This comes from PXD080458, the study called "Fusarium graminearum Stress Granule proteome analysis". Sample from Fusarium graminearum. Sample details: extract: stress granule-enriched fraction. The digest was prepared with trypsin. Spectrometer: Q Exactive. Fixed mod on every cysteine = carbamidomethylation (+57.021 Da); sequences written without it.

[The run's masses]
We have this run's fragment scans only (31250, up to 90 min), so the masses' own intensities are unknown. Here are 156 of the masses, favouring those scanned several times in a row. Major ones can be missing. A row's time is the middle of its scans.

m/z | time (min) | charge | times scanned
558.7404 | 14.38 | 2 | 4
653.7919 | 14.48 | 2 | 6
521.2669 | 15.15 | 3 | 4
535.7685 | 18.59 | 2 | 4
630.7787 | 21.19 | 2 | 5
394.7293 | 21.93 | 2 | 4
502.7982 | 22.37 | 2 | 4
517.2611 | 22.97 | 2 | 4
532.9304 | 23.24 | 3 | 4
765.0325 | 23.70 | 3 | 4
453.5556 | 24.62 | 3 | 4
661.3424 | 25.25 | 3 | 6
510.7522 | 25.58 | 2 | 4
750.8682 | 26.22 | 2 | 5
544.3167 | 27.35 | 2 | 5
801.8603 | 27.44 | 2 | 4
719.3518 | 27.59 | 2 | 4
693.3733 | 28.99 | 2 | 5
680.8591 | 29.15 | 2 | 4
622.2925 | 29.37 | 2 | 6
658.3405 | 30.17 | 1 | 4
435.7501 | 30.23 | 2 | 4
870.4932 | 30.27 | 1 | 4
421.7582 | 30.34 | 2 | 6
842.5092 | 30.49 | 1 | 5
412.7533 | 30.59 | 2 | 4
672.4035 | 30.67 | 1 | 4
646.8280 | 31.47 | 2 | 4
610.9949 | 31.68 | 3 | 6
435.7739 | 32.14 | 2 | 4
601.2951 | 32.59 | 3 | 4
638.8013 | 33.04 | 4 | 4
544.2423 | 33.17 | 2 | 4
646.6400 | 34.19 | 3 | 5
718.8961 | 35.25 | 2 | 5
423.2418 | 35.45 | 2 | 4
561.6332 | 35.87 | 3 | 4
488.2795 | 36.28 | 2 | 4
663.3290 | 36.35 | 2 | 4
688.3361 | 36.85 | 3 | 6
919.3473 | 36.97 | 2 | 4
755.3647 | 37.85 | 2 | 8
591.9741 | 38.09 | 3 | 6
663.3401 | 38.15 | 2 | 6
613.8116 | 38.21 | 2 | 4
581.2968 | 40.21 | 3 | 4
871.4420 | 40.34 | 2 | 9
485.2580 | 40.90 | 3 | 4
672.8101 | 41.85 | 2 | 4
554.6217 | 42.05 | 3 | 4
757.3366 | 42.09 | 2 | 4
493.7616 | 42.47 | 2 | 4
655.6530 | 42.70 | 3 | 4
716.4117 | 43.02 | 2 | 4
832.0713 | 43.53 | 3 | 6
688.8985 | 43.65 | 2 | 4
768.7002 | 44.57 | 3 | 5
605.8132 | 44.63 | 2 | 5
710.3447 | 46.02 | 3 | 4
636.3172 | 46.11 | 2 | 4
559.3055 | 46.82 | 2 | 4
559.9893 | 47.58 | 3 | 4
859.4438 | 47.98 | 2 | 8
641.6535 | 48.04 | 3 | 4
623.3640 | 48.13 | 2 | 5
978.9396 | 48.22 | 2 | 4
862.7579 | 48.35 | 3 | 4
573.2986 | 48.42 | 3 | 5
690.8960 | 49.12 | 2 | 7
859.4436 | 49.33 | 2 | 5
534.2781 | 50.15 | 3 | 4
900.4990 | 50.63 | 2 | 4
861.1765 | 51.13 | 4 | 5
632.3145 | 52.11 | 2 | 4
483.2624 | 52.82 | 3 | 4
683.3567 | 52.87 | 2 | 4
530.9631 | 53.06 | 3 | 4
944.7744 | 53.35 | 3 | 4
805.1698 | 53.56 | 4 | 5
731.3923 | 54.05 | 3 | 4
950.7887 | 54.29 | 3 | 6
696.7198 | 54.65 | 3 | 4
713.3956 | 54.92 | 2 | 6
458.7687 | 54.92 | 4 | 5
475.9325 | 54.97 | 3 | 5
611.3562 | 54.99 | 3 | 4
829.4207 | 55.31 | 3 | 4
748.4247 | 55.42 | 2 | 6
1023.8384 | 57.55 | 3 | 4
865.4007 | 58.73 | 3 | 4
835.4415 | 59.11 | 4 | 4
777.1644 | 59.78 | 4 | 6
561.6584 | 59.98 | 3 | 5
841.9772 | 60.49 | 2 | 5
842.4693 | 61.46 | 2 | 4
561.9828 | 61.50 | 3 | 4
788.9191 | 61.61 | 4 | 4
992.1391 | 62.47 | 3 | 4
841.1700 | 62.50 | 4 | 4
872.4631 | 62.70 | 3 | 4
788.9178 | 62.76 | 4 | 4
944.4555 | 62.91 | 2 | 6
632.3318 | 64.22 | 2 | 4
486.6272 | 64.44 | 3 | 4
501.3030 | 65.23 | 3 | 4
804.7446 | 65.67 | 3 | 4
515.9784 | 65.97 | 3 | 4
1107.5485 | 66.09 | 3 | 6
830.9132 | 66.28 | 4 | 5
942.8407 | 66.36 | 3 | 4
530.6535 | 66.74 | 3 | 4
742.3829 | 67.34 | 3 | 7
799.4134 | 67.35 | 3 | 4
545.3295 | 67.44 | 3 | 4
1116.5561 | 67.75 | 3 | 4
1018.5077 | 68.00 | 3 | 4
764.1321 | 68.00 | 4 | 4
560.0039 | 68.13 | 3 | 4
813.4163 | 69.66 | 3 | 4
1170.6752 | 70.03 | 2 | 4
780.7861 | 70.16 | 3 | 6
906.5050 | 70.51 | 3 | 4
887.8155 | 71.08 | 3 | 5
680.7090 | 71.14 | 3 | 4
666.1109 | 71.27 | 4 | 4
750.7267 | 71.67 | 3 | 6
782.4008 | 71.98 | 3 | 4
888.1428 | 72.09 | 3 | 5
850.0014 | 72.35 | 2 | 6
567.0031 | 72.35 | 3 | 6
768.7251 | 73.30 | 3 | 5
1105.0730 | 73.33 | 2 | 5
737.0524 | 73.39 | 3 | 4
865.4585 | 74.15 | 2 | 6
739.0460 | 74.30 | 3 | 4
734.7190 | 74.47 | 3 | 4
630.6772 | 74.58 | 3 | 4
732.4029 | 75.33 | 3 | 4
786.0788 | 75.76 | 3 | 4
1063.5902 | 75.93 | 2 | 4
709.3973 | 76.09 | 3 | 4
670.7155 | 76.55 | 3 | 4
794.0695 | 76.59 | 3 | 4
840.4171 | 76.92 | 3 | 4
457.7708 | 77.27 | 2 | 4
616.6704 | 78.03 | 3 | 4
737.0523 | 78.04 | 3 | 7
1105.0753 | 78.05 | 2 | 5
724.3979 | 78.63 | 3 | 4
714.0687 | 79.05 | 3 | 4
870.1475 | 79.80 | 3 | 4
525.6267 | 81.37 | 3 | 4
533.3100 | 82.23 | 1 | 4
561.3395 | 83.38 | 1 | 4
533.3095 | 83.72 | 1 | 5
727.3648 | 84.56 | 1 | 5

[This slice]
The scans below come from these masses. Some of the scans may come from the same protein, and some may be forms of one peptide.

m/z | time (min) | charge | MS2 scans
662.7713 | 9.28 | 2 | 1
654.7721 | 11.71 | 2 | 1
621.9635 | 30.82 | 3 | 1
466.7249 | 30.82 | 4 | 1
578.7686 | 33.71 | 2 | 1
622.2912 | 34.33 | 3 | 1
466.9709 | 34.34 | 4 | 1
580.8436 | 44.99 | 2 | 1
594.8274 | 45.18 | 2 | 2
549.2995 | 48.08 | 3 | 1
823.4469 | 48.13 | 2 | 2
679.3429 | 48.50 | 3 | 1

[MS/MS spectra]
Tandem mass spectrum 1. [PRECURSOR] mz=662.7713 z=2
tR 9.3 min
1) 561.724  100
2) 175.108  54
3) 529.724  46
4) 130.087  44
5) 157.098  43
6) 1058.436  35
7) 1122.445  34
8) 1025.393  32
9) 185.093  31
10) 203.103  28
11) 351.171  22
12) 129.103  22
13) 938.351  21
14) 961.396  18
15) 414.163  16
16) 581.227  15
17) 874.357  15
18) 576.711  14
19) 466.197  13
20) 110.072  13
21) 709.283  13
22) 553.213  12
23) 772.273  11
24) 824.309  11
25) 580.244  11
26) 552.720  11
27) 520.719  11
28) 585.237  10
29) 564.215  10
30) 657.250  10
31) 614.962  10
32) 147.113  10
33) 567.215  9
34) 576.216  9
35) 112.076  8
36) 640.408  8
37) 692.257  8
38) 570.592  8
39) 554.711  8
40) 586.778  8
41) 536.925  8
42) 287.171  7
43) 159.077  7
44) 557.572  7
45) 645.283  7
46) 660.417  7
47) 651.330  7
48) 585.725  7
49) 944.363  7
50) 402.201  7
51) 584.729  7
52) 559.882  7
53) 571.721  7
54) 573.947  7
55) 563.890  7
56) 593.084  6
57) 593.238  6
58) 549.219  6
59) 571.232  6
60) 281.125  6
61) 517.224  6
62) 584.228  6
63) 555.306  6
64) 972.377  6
Peptide: TTPSNDQDDGM[+15.9949]K
Confidence: 99%
Competing matches: none in contention
Explained peaks:
129.103,y1-H2O
130.087,y1-NH3
147.113,y1
175.108,a2
185.093,b2-H2O
203.103,b2
287.171,y3-CH4SO
351.171,y3
402.201,y4-CH4SO
414.163,int PSND
466.197,y4
517.224,y5-CH4SO
529.724,y10-CH4SO^2+
552.720,y10-H2O^2+
553.213,y10-NH3^2+
561.724,y10^2+
581.227,y5
645.283,y6-CH4SO
657.250,int PSNDQD
692.257,y6-NH3
709.283,y6
824.309,y7
874.357,y8-CH4SO
938.351,y8
1025.393,y9
1058.436,y10-CH4SO
1122.445,y10

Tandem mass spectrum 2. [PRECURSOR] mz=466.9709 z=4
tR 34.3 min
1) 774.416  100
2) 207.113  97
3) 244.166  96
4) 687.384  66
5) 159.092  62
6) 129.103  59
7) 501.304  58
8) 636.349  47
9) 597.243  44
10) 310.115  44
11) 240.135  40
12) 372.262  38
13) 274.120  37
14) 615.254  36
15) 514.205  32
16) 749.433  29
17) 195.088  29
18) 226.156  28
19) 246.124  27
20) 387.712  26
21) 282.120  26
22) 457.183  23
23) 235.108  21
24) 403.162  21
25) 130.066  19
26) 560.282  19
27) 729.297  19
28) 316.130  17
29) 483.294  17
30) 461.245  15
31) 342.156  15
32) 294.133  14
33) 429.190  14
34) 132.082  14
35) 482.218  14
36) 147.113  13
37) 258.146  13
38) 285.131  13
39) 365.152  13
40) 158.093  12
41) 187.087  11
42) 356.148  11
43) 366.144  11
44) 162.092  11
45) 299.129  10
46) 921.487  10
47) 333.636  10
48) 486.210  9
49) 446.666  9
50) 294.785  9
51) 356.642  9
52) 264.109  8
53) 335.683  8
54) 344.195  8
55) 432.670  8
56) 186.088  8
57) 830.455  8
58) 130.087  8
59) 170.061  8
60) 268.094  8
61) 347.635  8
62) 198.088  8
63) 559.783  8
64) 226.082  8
Peptide: N[+0.9840]GHFGTNQSFSWEKPK
Confidence: 98%
Competing matches: none in contention
Explained peaks:
129.103,y1-H2O
130.087,y1-NH3
147.113,y1
159.092,imm. W
195.088,int GH
207.113,int SF-CO
226.156,y2-H2O
235.108,int SF
240.135,int EK-H2O
244.166,y2
246.124,int SW-CO
258.146,int EK
274.120,int SW
282.120,a3
310.115,b3
316.130,int WE
335.683,y5-NH3^2+
342.156,int GHF
344.195,y5^2+
356.148,b7-H2O^2+
356.642,b7-NH3^2+
365.152,b7^2+
372.262,y3
387.712,y6^2+
403.162,int SWE
429.190,a4
457.183,b4
461.245,y7^2+
483.294,y4-H2O
486.210,a5
501.304,y4
514.205,b5
559.783,y9-H2O^2+
560.282,y9-NH3^2+
597.243,b6-H2O
615.254,b6
687.384,y5
729.297,b7
774.416,y6
921.487,y7

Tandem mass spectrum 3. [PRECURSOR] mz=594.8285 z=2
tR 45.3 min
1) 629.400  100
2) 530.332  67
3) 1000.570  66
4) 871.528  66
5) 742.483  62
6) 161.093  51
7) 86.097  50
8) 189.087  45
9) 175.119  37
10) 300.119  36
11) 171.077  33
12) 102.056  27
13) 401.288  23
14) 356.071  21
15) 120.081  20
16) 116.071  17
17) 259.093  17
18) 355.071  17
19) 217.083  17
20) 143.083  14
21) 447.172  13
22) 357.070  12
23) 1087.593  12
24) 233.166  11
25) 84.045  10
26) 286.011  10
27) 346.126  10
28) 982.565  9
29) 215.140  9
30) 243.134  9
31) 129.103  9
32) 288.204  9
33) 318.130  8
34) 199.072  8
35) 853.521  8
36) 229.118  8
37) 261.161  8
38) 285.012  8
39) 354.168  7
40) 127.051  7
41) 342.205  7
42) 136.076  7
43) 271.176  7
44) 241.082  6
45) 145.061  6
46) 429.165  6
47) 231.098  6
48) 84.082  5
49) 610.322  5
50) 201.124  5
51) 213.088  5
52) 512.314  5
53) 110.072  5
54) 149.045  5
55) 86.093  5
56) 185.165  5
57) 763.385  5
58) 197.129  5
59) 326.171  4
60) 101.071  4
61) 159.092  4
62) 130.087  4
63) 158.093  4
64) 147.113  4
Peptide: TSEELVEIIR
Confidence: 99%
Competing matches: none in contention
Explained peaks:
84.045,imm. E-H2O
86.097,imm. L/I
102.056,imm. E
158.093,y1-NH3
161.093,a2
171.077,b2-H2O
175.119,y1
189.087,b2
199.072,int SE-H2O
201.124,int VE-CO
215.140,int EL-CO
217.083,int SE
229.118,int VE
231.098,int EE-CO
241.082,int EE-H2O
243.134,int EL
259.093,int EE
271.176,y2-NH3
288.204,y2
300.119,b3-H2O
318.130,b3
342.205,int ELV
346.126,int SEE
401.288,y3
429.165,b4-H2O
447.172,b4
530.332,y4
629.400,y5
742.483,y6
853.521,y7-H2O
871.528,y7
982.565,y8-H2O
1000.570,y8
1087.593,y9

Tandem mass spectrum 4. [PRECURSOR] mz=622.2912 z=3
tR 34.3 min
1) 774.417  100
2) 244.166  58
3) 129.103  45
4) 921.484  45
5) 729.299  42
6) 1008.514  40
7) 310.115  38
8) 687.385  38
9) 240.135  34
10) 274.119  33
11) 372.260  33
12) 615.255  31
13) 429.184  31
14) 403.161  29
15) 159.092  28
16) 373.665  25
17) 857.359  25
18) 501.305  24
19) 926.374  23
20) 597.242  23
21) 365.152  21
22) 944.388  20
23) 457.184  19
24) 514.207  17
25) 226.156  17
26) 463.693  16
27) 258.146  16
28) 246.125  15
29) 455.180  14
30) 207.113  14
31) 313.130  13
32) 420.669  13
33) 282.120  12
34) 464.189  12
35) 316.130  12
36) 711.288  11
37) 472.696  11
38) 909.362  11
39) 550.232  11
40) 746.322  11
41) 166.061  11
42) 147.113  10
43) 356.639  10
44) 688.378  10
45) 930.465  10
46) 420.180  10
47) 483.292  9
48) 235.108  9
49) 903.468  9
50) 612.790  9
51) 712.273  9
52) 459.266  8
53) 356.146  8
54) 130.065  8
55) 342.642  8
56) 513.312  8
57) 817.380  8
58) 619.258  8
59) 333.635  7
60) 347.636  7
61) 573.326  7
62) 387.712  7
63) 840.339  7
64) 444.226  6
Same neutral mass as scan 2, in a different charge state and at about the same time. Recurring here: scan 2's y1, y2, y3, y4, y5, y6, y6^2+ and y7.
Peptide: N[+0.9840]GHFGTNQSFSWEKPK
Confidence: 99%
Competing matches: none in contention
Explained peaks:
129.103,y1-H2O
147.113,y1
159.092,imm. W
207.113,int SF-CO
226.156,y2-H2O
235.108,int SF
240.135,int EK-H2O
244.166,y2
246.125,int SW-CO
258.146,int EK
274.119,int SW
282.120,a3
310.115,b3
316.130,int WE
356.146,b7-H2O^2+
356.639,b7-NH3^2+
365.152,b7^2+
372.260,y3
387.712,y6^2+
403.161,int SWE
420.180,b8-H2O^2+
420.669,b8-NH3^2+
429.184,b8^2+
444.226,int WEK
457.184,b4
463.693,b9-H2O^2+
464.189,b9-NH3^2+
472.696,b9^2+
483.292,y4-H2O
501.305,y4
514.207,b5
550.232,int FSWE
597.242,b6-H2O
615.255,b6
687.385,y5
711.288,b7-H2O
712.273,b7-NH3
729.299,b7
774.417,y6
857.359,b8
903.468,y7-H2O
921.484,y7
926.374,b9-H2O
944.388,b9
1008.514,y8

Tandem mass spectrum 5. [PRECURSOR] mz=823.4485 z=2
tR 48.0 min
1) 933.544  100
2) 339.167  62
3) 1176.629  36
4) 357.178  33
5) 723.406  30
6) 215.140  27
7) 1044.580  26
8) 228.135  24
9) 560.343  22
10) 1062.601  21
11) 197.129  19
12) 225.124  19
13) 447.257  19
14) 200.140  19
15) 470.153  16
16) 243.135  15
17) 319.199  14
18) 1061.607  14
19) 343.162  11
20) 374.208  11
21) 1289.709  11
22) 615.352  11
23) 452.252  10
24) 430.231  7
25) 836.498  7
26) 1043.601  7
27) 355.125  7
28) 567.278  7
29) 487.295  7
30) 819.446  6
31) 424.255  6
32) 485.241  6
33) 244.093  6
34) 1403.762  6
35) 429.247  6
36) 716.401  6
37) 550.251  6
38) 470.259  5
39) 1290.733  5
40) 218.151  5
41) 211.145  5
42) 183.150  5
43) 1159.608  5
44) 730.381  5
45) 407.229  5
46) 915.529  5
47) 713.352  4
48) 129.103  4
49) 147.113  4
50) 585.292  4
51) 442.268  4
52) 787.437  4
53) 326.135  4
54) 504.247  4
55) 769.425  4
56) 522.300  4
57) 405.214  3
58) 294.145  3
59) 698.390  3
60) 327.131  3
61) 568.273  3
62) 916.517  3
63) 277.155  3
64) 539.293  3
Peptide: ELNLDQPIYLQTAK
Confidence: 90%
Competing matches: none in contention
Explained peaks:
129.103,y1-H2O
147.113,y1
183.150,int PI-CO
200.140,y2-H2O
211.145,int PI
215.140,a2
218.151,y2
225.124,b2-H2O
228.135,int LN
243.135,b2
244.093,int DQ
277.155,int IY
319.199,y3
339.167,b3-H2O
343.162,int NLD
357.178,b3
374.208,int PIY
405.214,int YLQ
429.247,y4-H2O
430.231,y4-NH3
442.268,a4
447.257,y4
452.252,b4-H2O
470.259,b4
487.295,int PIYL
522.300,y9-H2O^2+
560.343,y5
567.278,b5-H2O
585.292,b5
615.352,int PIYLQ
713.352,b6
716.401,int PIYLQT
723.406,y6
836.498,y7
915.529,y8-H2O
916.517,y8-NH3
933.544,y8
1043.601,y9-H2O
1044.580,y9-NH3
1061.607,y9
1159.608,y10-NH3
1176.629,y10
1289.709,y11
1403.762,y12

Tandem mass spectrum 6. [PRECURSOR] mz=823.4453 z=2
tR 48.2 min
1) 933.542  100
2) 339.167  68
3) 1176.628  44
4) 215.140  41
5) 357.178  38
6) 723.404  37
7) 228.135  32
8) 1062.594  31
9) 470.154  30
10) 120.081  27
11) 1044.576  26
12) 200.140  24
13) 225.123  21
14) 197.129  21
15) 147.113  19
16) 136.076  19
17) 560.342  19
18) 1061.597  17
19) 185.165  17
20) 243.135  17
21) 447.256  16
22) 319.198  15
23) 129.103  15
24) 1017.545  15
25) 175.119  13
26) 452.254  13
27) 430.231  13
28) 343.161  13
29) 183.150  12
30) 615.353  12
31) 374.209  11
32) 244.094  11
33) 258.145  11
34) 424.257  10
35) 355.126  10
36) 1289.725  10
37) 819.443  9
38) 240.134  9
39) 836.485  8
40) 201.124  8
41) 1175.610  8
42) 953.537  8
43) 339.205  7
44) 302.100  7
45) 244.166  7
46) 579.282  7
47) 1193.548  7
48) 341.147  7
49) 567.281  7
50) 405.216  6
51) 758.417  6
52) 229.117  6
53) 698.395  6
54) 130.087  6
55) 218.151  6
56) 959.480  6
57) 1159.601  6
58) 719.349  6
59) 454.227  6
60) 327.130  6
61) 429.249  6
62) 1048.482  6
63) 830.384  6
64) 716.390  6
Same precursor as scan 5 and at about the same time. The peaks in common include scan 5's y3, y4, y5, y6, y7, y8, y9 and y10.
Peptide: ELNLDQPIYLQTAK
Confidence: 99%
Competing matches: none in contention
Explained peaks:
129.103,y1-H2O
130.087,y1-NH3
136.076,imm. Y
147.113,y1
200.140,y2-H2O
201.124,y2-NH3
215.140,a2
218.151,y2
225.123,b2-H2O
228.135,int LN
229.117,int LD
243.135,b2
244.094,int DQ
319.198,y3
339.167,b3-H2O
339.205,int QPI
341.147,int DQP
343.161,int NLD
357.178,b3
374.209,int PIY
405.216,int YLQ
429.249,y4-H2O
430.231,y4-NH3
447.256,y4
452.254,b4-H2O
454.227,int LDQP
560.342,y5
567.281,b5-H2O
615.353,int PIYLQ
723.404,y6
836.485,y7
933.542,y8
1044.576,y9-NH3
1061.597,y9
1159.601,y10-NH3
1176.628,y10

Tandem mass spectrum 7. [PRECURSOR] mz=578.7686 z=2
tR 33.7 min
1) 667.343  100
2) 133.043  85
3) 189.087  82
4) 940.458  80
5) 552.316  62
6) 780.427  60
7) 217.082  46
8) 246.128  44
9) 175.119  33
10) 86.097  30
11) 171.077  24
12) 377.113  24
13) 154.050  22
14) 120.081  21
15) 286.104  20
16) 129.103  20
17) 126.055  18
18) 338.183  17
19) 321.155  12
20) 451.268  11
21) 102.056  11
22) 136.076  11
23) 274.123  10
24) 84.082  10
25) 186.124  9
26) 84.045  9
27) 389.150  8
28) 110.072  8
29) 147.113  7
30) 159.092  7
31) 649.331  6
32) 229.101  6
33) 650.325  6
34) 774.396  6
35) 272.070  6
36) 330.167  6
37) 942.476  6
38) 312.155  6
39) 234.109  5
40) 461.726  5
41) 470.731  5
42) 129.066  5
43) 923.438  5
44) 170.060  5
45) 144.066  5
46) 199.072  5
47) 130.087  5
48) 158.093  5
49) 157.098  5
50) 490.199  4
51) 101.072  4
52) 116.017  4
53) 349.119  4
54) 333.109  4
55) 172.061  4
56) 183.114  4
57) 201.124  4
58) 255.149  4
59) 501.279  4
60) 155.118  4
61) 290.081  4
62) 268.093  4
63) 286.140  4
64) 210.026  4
Peptide: SECLDTLYR
Confidence: 99%
Competing matches: none in contention
Explained peaks:
84.045,imm. E-H2O
86.097,imm. L/I
102.056,imm. E
133.043,imm. C(cam)
136.076,imm. Y
158.093,y1-NH3
175.119,y1
189.087,a2
199.072,b2-H2O
217.082,b2
246.128,int CL-CO
272.070,int EC-H2O
274.123,int CL
290.081,int EC
312.155,int LDT-H2O
321.155,y2-NH3
330.167,int LDT
338.183,y2
349.119,a3
377.113,b3
389.150,int CLD
451.268,y3
461.726,y7-H2O^2+
470.731,y7^2+
490.199,b4
552.316,y4
649.331,y5-H2O
667.343,y5
780.427,y6
923.438,y7-NH3
940.458,y7

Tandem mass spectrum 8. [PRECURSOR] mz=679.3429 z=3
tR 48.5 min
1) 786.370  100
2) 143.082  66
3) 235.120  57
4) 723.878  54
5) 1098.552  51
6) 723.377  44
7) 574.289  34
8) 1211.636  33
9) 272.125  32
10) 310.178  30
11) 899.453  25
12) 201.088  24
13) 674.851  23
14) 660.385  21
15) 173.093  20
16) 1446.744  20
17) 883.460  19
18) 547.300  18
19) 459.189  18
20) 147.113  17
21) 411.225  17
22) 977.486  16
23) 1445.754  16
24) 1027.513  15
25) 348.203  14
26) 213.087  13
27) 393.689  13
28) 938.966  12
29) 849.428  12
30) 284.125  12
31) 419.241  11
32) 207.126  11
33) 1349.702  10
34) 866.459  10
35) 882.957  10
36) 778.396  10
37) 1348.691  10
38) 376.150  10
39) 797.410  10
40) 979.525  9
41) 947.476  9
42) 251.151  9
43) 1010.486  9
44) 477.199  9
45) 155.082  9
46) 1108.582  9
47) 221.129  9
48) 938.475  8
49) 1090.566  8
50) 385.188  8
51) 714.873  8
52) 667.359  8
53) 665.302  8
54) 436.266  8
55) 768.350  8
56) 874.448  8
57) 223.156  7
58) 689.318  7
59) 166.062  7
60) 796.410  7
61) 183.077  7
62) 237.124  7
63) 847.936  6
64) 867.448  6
Peptide: AAEATFPHLAQLPDYTYK
Confidence: 99%
Competing matches: none in contention
Explained peaks:
143.082,b2
147.113,y1
155.082,int AT-H2O
173.093,int AT
183.077,int AE-H2O
201.088,int AE
207.126,int PH-CO
213.087,int PD
223.156,int HL-CO
235.120,int PH
251.151,int HL
272.125,b3
310.178,y2
348.203,int PHL
376.150,int PDY
393.689,y6^2+
411.225,y3
419.241,int PHLA
477.199,int PDYT
547.300,int PHLAQ
574.289,y4
660.385,int PHLAQL
674.851,y11^2+
689.318,y5
723.377,y12^2+
723.878,y12^2+ isotope
786.370,y6
874.448,y15-NH3^2+
882.957,y15^2+
883.460,y15^2+ isotope
899.453,y7
938.475,b9
938.966,y16-NH3^2+
947.476,y16^2+
1010.486,y8-NH3
1027.513,y8
1098.552,y9
1211.636,y10
1348.691,y11
1349.702,y11 isotope
1445.754,y12

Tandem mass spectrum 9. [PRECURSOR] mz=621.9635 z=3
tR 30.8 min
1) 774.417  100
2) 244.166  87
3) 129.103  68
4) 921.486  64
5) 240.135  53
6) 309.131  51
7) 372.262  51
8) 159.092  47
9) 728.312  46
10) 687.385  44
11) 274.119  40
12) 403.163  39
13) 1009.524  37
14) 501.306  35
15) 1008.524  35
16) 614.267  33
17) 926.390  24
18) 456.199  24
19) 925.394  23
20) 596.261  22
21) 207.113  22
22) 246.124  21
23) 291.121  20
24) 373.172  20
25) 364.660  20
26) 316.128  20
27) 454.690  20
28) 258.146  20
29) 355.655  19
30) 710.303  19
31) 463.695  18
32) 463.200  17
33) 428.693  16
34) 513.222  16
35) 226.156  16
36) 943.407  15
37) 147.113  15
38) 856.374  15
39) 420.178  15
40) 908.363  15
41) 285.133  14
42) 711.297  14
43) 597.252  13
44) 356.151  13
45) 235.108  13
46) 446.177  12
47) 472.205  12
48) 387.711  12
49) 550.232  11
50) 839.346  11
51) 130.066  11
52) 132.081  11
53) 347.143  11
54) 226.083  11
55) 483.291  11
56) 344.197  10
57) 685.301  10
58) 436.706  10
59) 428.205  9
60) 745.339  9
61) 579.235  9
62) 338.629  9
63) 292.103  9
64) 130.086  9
Compared with scan 4, the neutral mass is about 0.98 Da lighter. Recurring here: scan 4's y2, y3, y4, y5, y6, y6^2+, y7 and y8. Shifted by that mass: scan 4's b3 to 309.131, b4 to 456.199, b5 to 513.222, b6 to 614.267, b7 to 728.312.
Peptide: NGHFGTNQSFSWEKPK
Confidence: 99%
Competing matches: none in contention
Explained peaks:
129.103,y1-H2O
130.086,y1-NH3
147.113,y1
159.092,imm. W
207.113,int SF-CO
226.156,y2-H2O
235.108,int SF
240.135,int EK-H2O
244.166,y2
246.124,int SW-CO
258.146,int EK
274.119,int SW
285.133,int HF
291.121,b3-H2O
292.103,b3-NH3
309.131,b3
316.128,int WE
344.197,y5^2+
355.655,b7-H2O^2+
356.151,b7-NH3^2+
364.660,b7^2+
372.262,y3
387.711,y6^2+
403.163,int SWE
420.178,b8-NH3^2+
428.205,a4
428.693,b8^2+
456.199,b4
463.200,b9-H2O^2+
463.695,b9-NH3^2+
472.205,b9^2+
483.291,y4-H2O
501.306,y4
513.222,b5
550.232,int FSWE
596.261,b6-H2O
614.267,b6
687.385,y5
710.303,b7-H2O
728.312,b7
774.417,y6
839.346,b8-NH3
856.374,b8
921.486,y7
925.394,b9-H2O
926.390,b9-H2O isotope
943.407,b9
1008.524,y8
1009.524,y8 isotope

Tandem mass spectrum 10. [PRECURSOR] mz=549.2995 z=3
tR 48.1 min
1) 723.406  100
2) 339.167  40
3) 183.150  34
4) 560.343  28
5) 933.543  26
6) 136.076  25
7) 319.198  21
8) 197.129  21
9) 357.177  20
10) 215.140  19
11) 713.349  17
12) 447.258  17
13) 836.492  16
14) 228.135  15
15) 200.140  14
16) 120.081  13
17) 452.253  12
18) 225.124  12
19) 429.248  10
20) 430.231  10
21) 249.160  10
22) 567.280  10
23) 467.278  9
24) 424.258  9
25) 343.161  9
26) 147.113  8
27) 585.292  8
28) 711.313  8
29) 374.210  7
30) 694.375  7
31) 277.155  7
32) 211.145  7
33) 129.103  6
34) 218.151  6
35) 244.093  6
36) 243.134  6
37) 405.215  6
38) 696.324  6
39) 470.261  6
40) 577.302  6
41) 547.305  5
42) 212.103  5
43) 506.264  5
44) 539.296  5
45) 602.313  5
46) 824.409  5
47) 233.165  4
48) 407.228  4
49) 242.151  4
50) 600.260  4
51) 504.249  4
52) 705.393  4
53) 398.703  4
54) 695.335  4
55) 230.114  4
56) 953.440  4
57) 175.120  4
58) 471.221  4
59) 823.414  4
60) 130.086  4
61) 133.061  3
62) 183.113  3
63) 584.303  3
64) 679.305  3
Same neutral mass as scan 6, at another charge and at about the same time. The peaks in common include that scan's y1, y2, y3, y4, y5, y6, y7 and y8.
Peptide: ELNLDQPIYLQTAK
Confidence: 99%
Competing matches: none in contention
Explained peaks:
129.103,y1-H2O
130.086,y1-NH3
136.076,imm. Y
147.113,y1
183.150,int PI-CO
200.140,y2-H2O
211.145,int PI
212.103,int QT-H2O
215.140,a2
218.151,y2
225.124,b2-H2O
228.135,int LN
230.114,int QT
242.151,int LQ
243.134,b2
244.093,int DQ
249.160,int IY-CO
277.155,int IY
319.198,y3
339.167,b3-H2O
343.161,int NLD
357.177,b3
374.210,int PIY
405.215,int YLQ
429.248,y4-H2O
430.231,y4-NH3
447.258,y4
452.253,b4-H2O
467.278,y8^2+
470.261,b4
471.221,int NLDQ
506.264,int YLQT
560.343,y5
567.280,b5-H2O
585.292,b5
695.335,b6-H2O
696.324,b6-NH3
705.393,y6-H2O
713.349,b6
723.406,y6
836.492,y7
933.543,y8

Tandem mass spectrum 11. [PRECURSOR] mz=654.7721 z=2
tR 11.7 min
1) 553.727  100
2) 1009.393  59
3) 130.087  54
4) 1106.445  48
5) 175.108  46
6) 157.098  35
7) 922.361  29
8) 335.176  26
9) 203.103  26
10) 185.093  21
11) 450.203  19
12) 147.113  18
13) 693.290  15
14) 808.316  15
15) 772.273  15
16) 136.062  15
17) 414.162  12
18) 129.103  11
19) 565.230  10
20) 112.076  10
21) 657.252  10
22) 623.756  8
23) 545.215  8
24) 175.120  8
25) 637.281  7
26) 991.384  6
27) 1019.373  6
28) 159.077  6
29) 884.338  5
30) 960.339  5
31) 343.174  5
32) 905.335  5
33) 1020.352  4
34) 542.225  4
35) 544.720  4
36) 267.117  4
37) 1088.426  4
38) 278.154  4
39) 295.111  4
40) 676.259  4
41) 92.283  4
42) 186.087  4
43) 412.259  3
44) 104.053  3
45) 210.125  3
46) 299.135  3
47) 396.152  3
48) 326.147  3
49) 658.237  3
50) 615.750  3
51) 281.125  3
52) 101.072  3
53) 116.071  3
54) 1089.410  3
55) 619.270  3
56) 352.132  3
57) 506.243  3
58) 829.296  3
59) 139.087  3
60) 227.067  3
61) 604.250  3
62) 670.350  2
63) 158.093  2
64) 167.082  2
Against scan 1, this peptide measures about 16.00 Da lighter. Recurring here: that scan's b2 and y1. Shifted by that mass: scan 1's y3 to 335.176, y4 to 450.203, y5 to 565.230, y6 to 693.290, y7 to 808.316.
Peptide: TTPSNDQDDGMK
Confidence: 99%
Competing matches: none in contention
Explained peaks:
101.072,imm. Q
104.053,imm. M
129.103,y1-H2O
130.087,y1-NH3
147.113,y1
175.108,a2
185.093,b2-H2O
203.103,b2
278.154,y2
281.125,int PSN-H2O
299.135,int PSN
335.176,y3
396.152,y7-NH3^2+
414.162,int PSND
450.203,y4
542.225,int PSNDQ
544.720,y10-H2O^2+
545.215,y10-NH3^2+
553.727,y10^2+
565.230,y5
604.250,y11^2+
657.252,int PSNDQD
676.259,y6-NH3
693.290,y6
808.316,y7
905.335,y8-NH3
922.361,y8
991.384,y9-H2O
1009.393,y9
1088.426,y10-H2O
1089.410,y10-NH3
1106.445,y10

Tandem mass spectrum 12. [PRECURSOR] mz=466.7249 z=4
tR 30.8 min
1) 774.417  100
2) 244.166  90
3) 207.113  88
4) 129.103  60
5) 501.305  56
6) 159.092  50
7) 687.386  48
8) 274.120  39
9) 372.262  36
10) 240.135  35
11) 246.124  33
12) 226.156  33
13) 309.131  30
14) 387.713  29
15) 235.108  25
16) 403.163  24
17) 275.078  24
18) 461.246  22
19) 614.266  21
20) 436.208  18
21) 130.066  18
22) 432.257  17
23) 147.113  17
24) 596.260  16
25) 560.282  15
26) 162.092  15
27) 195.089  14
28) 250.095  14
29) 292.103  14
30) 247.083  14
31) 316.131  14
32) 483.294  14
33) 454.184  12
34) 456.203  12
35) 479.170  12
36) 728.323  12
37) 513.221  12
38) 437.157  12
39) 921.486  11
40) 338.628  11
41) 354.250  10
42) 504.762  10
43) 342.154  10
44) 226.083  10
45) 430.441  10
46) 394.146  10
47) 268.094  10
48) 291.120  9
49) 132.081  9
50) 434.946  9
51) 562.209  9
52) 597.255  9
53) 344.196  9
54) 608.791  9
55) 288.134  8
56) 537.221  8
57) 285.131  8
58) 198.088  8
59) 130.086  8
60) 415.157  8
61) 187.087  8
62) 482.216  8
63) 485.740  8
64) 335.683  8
The same neutral mass as scan 9, in a different charge state and at about the same time. Recurring here: scan 9's y2, y3, y4, y5, y5^2+, y6, y6^2+ and y7.
Peptide: NGHFGTNQSFSWEKPK
Confidence: 99%
Competing matches: none in contention
Explained peaks:
129.103,y1-H2O
130.086,y1-NH3
147.113,y1
159.092,imm. W
195.089,int GH
207.113,int SF-CO
226.156,y2-H2O
235.108,int SF
244.166,y2
246.124,int SW-CO
274.120,int SW
288.134,int WE-CO
291.120,b3-H2O
292.103,b3-NH3
309.131,b3
316.131,int WE
335.683,y5-NH3^2+
342.154,int GHF
344.196,y5^2+
354.250,y3-H2O
372.262,y3
387.713,y6^2+
403.163,int SWE
456.203,b4
461.246,y7^2+
483.294,y4-H2O
501.305,y4
504.762,y8^2+
513.221,b5
537.221,b10-NH3^2+
560.282,y9-NH3^2+
596.260,b6-H2O
614.266,b6
687.386,y5
774.417,y6
921.486,y7

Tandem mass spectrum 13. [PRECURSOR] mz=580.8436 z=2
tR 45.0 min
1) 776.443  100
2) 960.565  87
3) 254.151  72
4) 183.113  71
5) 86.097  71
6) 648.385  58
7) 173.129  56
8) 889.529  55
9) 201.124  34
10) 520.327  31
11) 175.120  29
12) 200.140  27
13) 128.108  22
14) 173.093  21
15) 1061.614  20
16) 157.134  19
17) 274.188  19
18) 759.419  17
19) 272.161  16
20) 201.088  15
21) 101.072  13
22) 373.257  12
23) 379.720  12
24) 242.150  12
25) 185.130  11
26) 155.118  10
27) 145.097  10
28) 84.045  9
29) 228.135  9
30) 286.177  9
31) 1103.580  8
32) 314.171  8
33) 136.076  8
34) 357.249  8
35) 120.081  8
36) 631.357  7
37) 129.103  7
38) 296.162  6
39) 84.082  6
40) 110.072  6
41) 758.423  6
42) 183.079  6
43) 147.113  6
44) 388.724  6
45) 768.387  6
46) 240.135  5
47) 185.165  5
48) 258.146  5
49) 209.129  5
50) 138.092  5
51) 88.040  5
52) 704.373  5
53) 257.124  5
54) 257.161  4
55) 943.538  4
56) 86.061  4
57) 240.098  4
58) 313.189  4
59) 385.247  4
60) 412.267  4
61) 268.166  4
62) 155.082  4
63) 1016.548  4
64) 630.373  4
Peptide: VTALQQFVVR
Confidence: 99%
Competing matches: none in contention
Explained peaks:
84.045,imm. Q-NH3
86.097,imm. L/I
101.072,imm. Q
120.081,imm. F
145.097,int TA-CO
155.082,int TA-H2O
157.134,int AL-CO
173.093,int TA
173.129,a2
175.120,y1
183.113,b2-H2O
185.130,int AL
201.124,b2
242.150,int LQ
254.151,b3-H2O
257.124,int QQ
257.161,y2-NH3
268.166,int TAL-H2O
272.161,b3
274.188,y2
286.177,int TAL
313.189,int ALQ
357.249,a4
373.257,y3
385.247,b4
388.724,y6^2+
520.327,y4
631.357,y5-NH3
648.385,y5
759.419,y6-NH3
776.443,y6
889.529,y7
943.538,y8-NH3
960.565,y8
1061.614,y9

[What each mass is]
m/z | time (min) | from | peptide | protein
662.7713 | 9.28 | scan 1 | TTPSNDQDDGM[+15.9949]K | Major facilitator superfamily (MFS) profile domain-containing protein (A0A9N8RBX6)
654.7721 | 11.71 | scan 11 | TTPSNDQDDGMK | Major facilitator superfamily (MFS) profile domain-containing protein (A0A9N8RBX6)
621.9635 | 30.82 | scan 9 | NGHFGTNQSFSWEKPK | S-adenosylmethionine synthase (I1RA94)
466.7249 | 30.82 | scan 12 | NGHFGTNQSFSWEKPK | S-adenosylmethionine synthase (I1RA94)
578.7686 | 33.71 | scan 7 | SECLDTLYR | Major facilitator superfamily (MFS) profile domain-containing protein (A0A9N8RBX6)
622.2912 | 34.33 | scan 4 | N[+0.9840]GHFGTNQSFSWEKPK | S-adenosylmethionine synthase (I1RA94)
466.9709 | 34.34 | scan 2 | N[+0.9840]GHFGTNQSFSWEKPK | S-adenosylmethionine synthase (I1RA94)
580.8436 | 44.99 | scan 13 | VTALQQFVVR | Major facilitator superfamily (MFS) profile domain-containing protein (A0A9N8RBX6)
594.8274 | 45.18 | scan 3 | TSEELVEIIR | S-adenosylmethionine synthase (I1RA94)
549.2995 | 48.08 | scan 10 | ELNLDQPIYLQTAK | S-adenosylmethionine synthase (I1RA94)
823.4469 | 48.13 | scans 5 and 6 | ELNLDQPIYLQTAK | S-adenosylmethionine synthase (I1RA94)
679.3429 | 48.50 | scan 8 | AAEATFPHLAQLPDYTYK | Major facilitator superfamily (MFS) profile domain-containing protein (A0A9N8RBX6)

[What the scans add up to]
- Scans 1, 7, 8, 11 and 13: 4 peptides of Major facilitator superfamily (MFS) profile domain-containing protein (MDCFG202_LOCUS218640, A0A9N8RBX6, Gibberella zeae). These scans cover residues 517-528, 571-588 and 651-669 of its 793 residues.
- Scans 2, 3, 4, 5, 6, 9, 10 and 12: 3 peptides of S-adenosylmethionine synthase (FG00421.1, I1RA94, Gibberella zeae). These scans cover residues 347-356 and 369-398 of its 402 residues.